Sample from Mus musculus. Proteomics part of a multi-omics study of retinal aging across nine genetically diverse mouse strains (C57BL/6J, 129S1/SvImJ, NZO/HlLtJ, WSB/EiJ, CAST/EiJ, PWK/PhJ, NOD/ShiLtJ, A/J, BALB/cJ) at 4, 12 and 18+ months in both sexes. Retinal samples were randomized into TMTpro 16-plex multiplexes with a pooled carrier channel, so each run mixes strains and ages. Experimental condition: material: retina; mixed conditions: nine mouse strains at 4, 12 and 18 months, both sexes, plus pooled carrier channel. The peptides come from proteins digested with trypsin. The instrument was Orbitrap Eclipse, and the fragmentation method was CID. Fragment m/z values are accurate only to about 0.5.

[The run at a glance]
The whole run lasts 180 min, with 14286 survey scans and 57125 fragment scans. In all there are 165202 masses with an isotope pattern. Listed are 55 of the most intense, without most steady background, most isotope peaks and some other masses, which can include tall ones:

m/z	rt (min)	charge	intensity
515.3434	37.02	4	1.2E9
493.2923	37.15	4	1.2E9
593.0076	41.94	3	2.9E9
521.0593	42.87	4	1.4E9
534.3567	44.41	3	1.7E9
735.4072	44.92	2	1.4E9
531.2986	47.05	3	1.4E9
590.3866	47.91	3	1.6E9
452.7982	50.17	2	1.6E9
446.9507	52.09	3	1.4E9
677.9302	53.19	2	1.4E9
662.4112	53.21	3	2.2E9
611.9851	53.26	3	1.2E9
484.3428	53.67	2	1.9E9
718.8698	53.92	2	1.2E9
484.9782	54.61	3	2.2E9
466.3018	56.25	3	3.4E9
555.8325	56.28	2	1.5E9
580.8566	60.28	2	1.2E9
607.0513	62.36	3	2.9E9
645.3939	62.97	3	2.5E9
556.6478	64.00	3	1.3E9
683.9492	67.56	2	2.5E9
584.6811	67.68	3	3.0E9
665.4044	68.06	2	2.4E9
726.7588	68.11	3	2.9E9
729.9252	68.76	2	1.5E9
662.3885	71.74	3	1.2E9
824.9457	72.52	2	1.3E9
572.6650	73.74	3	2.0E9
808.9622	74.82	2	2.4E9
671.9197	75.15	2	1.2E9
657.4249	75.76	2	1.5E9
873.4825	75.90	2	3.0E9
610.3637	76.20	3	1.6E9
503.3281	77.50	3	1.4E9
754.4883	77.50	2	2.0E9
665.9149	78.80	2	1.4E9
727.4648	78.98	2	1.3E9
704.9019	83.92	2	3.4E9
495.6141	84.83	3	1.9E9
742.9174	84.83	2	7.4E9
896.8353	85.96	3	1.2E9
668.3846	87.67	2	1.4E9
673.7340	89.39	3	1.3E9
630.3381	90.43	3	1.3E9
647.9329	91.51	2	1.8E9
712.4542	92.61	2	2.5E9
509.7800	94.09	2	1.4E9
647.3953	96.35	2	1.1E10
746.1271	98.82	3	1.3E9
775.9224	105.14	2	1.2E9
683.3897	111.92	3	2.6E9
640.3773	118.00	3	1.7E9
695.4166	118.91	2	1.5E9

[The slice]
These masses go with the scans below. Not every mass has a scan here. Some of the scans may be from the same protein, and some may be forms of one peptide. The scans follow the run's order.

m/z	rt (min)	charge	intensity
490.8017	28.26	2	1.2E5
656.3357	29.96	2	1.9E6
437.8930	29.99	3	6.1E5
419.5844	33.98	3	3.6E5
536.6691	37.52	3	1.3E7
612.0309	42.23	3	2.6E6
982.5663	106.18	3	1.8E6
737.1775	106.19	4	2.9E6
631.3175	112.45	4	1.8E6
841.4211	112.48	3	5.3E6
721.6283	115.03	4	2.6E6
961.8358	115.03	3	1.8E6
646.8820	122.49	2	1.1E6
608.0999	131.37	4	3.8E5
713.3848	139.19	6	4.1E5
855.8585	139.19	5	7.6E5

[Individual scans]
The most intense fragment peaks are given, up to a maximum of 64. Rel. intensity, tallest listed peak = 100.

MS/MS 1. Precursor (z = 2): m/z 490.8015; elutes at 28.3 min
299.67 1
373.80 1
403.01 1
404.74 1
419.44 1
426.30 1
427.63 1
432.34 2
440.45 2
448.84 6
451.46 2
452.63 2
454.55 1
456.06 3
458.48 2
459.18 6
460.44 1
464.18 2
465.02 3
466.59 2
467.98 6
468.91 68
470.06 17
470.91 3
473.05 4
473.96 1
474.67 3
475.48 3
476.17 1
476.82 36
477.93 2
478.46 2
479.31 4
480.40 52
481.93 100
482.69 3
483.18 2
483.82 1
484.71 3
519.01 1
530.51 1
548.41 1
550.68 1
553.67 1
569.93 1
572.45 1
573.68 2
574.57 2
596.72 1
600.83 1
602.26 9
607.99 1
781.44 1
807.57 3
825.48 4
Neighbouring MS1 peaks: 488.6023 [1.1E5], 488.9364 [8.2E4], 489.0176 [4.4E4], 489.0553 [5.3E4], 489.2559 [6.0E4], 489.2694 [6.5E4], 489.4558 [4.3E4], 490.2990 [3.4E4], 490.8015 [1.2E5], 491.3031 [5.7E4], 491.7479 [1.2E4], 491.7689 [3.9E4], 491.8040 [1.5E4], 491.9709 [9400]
Peptide candidates: unknown

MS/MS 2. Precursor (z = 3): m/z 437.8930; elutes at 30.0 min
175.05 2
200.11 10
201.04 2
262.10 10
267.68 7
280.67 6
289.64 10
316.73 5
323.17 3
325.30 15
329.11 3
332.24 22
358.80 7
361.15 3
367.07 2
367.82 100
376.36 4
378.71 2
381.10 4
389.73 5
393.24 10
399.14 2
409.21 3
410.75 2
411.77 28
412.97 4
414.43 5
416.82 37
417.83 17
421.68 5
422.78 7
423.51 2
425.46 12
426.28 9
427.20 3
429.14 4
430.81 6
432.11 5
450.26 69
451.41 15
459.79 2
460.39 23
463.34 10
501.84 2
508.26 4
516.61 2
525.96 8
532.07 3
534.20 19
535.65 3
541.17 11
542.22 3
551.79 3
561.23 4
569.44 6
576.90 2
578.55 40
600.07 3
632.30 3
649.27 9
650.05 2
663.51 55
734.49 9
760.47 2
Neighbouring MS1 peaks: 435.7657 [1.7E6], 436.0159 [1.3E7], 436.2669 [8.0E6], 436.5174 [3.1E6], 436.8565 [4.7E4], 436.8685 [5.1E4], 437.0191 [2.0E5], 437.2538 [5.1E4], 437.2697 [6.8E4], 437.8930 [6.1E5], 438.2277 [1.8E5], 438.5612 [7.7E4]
Peptide candidates:
1) (+304.21)-SAAEAQGMSR	almost certain, 99%
Protein: Complexin-3 (Cplx3, Q8R1B5)
Peaks accounted for: 367.82 b5++, 450.26 y4, 663.51 b4, 578.55 y5, 460.39 b7++, 332.24 b4++, 534.20 b3, 325.30 y6++, 451.41 y4 isotope, 425.46 y8++, 289.64 y5++, 463.34 b2, 262.10 y2, 393.24 y3, 734.49 b5, 649.27 y6, 525.96 b8++, 389.73 y7++

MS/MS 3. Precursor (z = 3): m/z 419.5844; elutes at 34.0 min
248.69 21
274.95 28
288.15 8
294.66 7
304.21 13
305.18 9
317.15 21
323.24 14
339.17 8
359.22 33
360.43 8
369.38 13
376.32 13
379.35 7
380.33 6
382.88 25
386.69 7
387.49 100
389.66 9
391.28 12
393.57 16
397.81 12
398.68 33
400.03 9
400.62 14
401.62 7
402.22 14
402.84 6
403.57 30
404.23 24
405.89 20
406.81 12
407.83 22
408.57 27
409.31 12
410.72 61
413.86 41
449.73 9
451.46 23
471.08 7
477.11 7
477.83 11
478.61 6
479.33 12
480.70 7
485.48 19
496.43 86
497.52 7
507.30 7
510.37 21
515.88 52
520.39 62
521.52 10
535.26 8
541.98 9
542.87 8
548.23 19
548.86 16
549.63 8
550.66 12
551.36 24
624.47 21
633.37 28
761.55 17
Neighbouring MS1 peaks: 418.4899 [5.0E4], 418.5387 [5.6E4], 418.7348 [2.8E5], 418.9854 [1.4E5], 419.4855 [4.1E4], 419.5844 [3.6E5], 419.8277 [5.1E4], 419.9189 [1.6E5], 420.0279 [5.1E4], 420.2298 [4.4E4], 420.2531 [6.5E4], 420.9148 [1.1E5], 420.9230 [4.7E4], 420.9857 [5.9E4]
Peptide candidates:
1) (+304.21)-TNLQHAIR	almost certain, 99%
Protein: Cohesin subunit SA (Stag2, A2AFF6)
Peaks accounted for: 496.43 y4, 520.39 b2, 413.86 parent-H2O+++, 359.22 y3, 633.37 b3, 248.69 y4++, 624.47 y5, 485.48 b6++, 761.55 b4, 369.38 y6++, 521.52 b2 isotope, 541.98 b7++, 288.15 y2, 497.52 y4 isotope

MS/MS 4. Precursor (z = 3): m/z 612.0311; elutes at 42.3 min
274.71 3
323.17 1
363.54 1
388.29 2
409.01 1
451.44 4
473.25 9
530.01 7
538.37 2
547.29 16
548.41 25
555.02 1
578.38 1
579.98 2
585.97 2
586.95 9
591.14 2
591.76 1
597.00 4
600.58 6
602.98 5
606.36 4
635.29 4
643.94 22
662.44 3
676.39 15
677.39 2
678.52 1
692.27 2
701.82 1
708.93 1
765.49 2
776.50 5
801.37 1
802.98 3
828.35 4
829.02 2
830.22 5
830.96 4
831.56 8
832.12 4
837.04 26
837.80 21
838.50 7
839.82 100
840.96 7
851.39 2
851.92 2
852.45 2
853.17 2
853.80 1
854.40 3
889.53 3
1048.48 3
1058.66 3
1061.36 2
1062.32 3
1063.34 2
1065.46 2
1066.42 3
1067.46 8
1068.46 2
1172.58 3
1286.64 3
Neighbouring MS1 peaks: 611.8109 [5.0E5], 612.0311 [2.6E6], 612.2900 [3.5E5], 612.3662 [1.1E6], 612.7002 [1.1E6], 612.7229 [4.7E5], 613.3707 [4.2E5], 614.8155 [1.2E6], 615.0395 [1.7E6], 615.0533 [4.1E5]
Peptide candidates:
1) (+304.21)-IRQNEINNPK(+304.21)	almost certain, 99%
Protein: Splicing factor 3A subunit 1 (Sf3a1, Q8K4Z5)
Peaks accounted for: 548.41 y2, 643.94 b8++, 586.95 b7++, 473.25 b5++ or y9+++, 530.01 b6++, 776.50 y4, 451.44 y1, 274.71 y2++, 1286.64 b8, 1058.66 b6, 889.53 y5, 662.44 y3, 1172.58 b7

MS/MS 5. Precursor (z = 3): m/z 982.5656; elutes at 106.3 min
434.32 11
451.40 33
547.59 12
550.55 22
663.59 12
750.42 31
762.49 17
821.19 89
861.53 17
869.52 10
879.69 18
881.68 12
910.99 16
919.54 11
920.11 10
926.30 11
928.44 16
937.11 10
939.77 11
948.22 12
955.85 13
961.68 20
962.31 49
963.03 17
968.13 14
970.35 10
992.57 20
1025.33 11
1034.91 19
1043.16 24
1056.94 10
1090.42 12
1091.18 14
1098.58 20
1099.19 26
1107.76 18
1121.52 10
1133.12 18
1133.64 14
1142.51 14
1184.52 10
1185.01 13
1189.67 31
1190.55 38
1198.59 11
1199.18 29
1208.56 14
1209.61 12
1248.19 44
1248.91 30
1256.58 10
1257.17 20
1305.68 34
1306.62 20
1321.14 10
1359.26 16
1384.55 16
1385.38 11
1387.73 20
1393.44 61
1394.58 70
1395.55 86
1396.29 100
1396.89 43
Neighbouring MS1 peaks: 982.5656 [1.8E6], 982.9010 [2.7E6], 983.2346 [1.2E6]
Peptide candidates:
1) (+304.21)-ELNTVTEVDK(+304.21)TDLESLVK(+304.21)	almost certain, 99%
Protein: Prominin-1 (Prom1, O54990)
Peaks accounted for: 821.19 y9++, 962.31 b6, 1248.19 b17++, 1190.55 b8, 1305.68 b9, 451.40 y1, 1189.67 b16-H2O++, 750.42 y4, 1043.16 y13++, 1306.62 b9 isotope, 1257.17 y17++, 1098.58 b14++, 992.57 y6 or y12++, 1133.12 b15-H2O++, 1107.76 y7, 762.49 b4 or y15+++, 861.53 b5 or y5-H2O, 928.44 y11++, 910.99 b11-H2O++, 1208.56 y8, 663.59 y3, 1209.61 y8 isotope, 1198.59 b16++, 434.32 b1 or y1-NH3, 869.52 b10++ or y10-H2O++, 920.11 b11++

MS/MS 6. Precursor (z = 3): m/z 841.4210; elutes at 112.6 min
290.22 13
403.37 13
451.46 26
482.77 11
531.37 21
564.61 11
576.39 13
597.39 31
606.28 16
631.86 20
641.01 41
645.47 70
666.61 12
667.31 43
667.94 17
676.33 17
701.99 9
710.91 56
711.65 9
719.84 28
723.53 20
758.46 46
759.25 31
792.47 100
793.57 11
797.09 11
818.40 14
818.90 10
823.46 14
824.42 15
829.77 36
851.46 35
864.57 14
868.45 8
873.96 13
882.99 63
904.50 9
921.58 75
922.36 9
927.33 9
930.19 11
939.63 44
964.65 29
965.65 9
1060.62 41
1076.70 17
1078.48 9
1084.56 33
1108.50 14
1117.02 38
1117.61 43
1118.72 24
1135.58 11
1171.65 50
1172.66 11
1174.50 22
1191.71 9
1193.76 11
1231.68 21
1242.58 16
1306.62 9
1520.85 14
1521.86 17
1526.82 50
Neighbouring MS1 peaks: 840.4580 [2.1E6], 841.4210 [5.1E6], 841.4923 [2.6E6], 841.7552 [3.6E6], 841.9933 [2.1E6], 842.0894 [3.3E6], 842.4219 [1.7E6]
Peptide candidates:
1) (+304.21)-AAEFQLNDSASYYLNQLDR	almost certain, 99%
Protein: Guanine nucleotide-binding protein G(t) subunit alpha-2 (Gnat2, P50149)
Peaks accounted for: 792.47 b12-H2O++, 921.58 y7, 645.47 y5, 882.99 b13++, 710.91 b11-H2O++, 1171.65 y9, 758.46 y6, 939.63 b14++, 667.31 b10-H2O++, 641.01 b9++, 1060.62 b16++ or b7-H2O, 1117.02 b17++, 851.46 b5, 1084.56 y8, 597.39 b8++, 964.65 b6, 719.84 b11++, 1174.50 b18++, 531.37 y4, 723.53 b4, 631.86 b9-H2O++, 676.33 b10++, 1242.58 y10, 290.22 y2, 873.96 b13-H2O++, 576.39 b3, 403.37 y3, 1193.76 b8, 1172.66 y9 isotope, 904.50 y7-NH3, 965.65 b6 isotope

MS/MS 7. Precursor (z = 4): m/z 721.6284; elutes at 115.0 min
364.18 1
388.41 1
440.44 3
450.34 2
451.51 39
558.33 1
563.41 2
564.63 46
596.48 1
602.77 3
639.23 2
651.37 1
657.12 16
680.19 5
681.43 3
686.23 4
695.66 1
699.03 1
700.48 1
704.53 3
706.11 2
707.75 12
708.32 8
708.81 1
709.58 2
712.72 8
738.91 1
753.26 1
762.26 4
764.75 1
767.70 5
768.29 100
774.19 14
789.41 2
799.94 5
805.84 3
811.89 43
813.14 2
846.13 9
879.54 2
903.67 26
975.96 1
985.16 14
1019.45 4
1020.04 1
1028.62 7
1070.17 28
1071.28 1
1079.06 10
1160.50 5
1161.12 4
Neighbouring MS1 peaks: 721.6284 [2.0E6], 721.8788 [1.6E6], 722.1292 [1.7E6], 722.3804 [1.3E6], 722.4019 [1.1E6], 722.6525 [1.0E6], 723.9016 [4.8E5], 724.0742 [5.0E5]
Peptide candidates:
1) (+304.21)-SLEDFAHSGIDTIDYSTYLK(+304.21)	almost certain, 99%
Protein: Prominin-1 (Prom1, O54990)
Peaks accounted for: 564.63 y2, 451.51 y1, 1070.17 b17-H2O++, 903.67 b14++, 985.16 b15++, 1079.06 b17++ or y6, 846.13 b13++, 712.72 y16+++, 1028.62 b16++, 762.26 y10++, 704.53 y9++

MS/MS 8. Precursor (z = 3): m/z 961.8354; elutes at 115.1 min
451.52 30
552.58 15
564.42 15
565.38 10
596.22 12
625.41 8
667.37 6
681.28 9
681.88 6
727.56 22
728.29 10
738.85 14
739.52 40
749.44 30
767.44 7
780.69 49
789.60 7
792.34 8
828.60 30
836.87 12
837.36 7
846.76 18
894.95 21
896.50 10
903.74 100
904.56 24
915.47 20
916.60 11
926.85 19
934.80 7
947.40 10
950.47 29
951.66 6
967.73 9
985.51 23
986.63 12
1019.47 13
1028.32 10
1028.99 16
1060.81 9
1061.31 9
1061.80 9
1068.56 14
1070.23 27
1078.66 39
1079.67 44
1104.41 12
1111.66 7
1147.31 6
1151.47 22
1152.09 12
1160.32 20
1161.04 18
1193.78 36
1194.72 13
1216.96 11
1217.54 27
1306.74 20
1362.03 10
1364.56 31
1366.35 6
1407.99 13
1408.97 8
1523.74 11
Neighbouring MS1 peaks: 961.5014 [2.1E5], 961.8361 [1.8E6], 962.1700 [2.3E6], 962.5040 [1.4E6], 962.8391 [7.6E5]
Same neutral mass as scan 7, in a different charge state and at about the same time. Shared peaks include scan 7's b14++, b16++, y1 and y2.
Peptide candidates:
1) (+304.21)-SLEDFAHSGIDTIDYSTYLK(+304.21)	almost certain, 99%
Protein: Prominin-1 (Prom1, O54990)
Peaks accounted for: 903.74 b14++, 780.69 b12-H2O++, 1078.66 y6, 1193.78 y7, 451.52 y1, 749.44 b4, 828.60 y4, 1217.54 b19++, 1070.23 b17-H2O++, 727.56 y3, 1306.74 y8, 915.47 y5, 1161.04 b18++, 1028.99 b16++, 564.42 y2, 738.85 b11++, 1194.72 y7 isotope, 916.60 y5 isotope, 896.50 b5, 681.28 b10++, 789.60 b12++

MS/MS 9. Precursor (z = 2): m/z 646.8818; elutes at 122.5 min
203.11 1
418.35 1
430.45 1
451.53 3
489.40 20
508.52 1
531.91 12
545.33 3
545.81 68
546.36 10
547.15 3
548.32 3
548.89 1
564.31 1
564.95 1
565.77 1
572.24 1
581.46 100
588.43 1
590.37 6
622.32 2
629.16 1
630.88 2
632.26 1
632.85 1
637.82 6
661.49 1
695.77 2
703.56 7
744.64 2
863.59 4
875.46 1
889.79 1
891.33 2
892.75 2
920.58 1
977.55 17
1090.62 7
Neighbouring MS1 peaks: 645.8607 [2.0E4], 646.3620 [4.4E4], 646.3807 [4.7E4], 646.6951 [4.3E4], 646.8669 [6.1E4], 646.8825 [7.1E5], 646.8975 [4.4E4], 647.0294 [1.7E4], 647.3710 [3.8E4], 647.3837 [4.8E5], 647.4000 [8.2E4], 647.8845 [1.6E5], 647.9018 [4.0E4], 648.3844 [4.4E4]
Peptide candidates:
1) (+304.21)-LTLAC(+57.02)GGIAL	highly likely, 90%
Protein: T-complex protein 1 subunit zeta (Cct6a, P80317)
Peaks accounted for: 977.55 b7, 1090.62 b8, 703.56 b4, 590.37 y6, 637.82 parent-H2O++, 863.59 b5, 920.58 b6

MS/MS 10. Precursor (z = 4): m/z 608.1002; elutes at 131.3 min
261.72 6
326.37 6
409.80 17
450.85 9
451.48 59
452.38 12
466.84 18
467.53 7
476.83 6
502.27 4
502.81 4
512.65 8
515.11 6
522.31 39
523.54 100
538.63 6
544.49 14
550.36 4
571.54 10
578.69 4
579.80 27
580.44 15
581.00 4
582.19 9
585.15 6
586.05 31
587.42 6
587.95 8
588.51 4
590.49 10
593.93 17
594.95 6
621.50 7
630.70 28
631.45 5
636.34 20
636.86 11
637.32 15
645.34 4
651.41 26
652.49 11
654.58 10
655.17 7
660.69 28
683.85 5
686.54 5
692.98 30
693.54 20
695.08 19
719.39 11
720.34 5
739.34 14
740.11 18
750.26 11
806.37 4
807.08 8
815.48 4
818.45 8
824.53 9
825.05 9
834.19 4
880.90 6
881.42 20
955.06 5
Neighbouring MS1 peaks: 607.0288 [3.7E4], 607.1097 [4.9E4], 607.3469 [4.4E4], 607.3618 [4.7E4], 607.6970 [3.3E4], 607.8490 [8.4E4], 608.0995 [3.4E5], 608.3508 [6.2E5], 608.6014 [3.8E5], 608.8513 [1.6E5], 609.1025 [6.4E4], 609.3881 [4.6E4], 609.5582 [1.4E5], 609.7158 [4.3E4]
Peptide candidates:
1) (+304.21)-SPTEVNLLTFASTLEAK(+304.21)	almost certain, 99%
Protein: Prominin-1 (Prom1, O54990)
Peaks accounted for: 523.54 b7++, 451.48 y1, 522.31 y2, 586.05 y8++, 692.98 y10++, 630.70 b9++, 579.80 b8++, 651.41 y3, 636.34 y9++, 695.08 b10-H2O++, 739.34 b11++, 452.38 y1 isotope, 719.39 b4, 652.49 y3 isotope, 590.49 b3, 824.53 b13-H2O++, 818.45 b5, 476.83 y6++, 261.72 y2++, 326.37 y3++, 720.34 b4 isotope

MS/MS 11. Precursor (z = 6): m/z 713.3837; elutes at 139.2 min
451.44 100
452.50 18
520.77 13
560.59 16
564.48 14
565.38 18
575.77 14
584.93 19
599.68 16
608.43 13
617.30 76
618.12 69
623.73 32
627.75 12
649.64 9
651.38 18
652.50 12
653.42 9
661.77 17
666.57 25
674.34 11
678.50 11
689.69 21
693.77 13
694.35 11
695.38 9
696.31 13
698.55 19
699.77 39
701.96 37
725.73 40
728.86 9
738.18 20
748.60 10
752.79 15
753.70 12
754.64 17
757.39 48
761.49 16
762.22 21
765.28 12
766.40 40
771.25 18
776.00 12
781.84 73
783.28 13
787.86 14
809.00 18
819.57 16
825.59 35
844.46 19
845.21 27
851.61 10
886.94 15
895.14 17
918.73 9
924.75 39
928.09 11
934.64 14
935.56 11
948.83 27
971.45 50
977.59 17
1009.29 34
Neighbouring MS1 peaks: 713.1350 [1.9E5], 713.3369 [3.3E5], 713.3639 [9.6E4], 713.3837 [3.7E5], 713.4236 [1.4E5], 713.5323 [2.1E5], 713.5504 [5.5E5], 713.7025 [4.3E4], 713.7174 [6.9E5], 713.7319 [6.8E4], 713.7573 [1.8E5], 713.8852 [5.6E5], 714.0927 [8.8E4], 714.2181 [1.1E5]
Peptide candidates:
1) (+304.21)-M(+15.99)IEEDTEEEEDK(+304.21)ASVLGQLASLPGLDLSSLK(+304.21)	highly likely, 90%
Protein: Complexin-3 (Cplx3, Q8R1B5)
Peaks accounted for: 451.44 y1, 565.38 b2, 651.38 y3, 452.50 y1 isotope, 564.48 y2, 694.35 b3, 851.61 y5

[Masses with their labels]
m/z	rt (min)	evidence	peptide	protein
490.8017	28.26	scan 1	unlabelled	-
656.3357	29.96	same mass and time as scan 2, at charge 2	(+304.21)-SAAEAQGMSR	Cplx3
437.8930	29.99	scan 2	(+304.21)-SAAEAQGMSR	Cplx3
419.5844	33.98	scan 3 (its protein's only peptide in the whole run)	(+304.21)-TNLQHAIR	Stag2 (rests on one peptide)
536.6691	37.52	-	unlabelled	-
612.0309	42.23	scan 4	(+304.21)-IRQNEINNPK(+304.21)	Sf3a1
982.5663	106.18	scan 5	(+304.21)-ELNTVTEVDK(+304.21)TDLESLVK(+304.21)	Prom1
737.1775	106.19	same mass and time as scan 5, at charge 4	(+304.21)-ELNTVTEVDK(+304.21)TDLESLVK(+304.21)	Prom1
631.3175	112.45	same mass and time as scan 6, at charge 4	(+304.21)-AAEFQLNDSASYYLNQLDR	Gnat2
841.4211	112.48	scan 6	(+304.21)-AAEFQLNDSASYYLNQLDR	Gnat2
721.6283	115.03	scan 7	(+304.21)-SLEDFAHSGIDTIDYSTYLK(+304.21)	Prom1
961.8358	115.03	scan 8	(+304.21)-SLEDFAHSGIDTIDYSTYLK(+304.21)	Prom1
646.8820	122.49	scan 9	(+304.21)-LTLAC(+57.02)GGIAL	Cct6a
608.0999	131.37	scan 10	(+304.21)-SPTEVNLLTFASTLEAK(+304.21)	Prom1
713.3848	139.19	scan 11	(+304.21)-M(+15.99)IEEDTEEEEDK(+304.21)ASVLGQLASLPGLDLSSLK(+304.21)	Cplx3
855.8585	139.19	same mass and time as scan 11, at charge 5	(+304.21)-M(+15.99)IEEDTEEEEDK(+304.21)ASVLGQLASLPGLDLSSLK(+304.21)	Cplx3

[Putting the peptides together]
- Scans 2 and 11: 2 peptides of Complexin-3 (Cplx3, Q8R1B5). These scans cover residues 32-41 and 108-138 of its 158 residues.
- Scans 5, 7, 8 and 10: 3 peptides of Prominin-1 (Prom1, O54990). These scans cover residues 342-359, 619-638 and 643-659 of its 867 residues.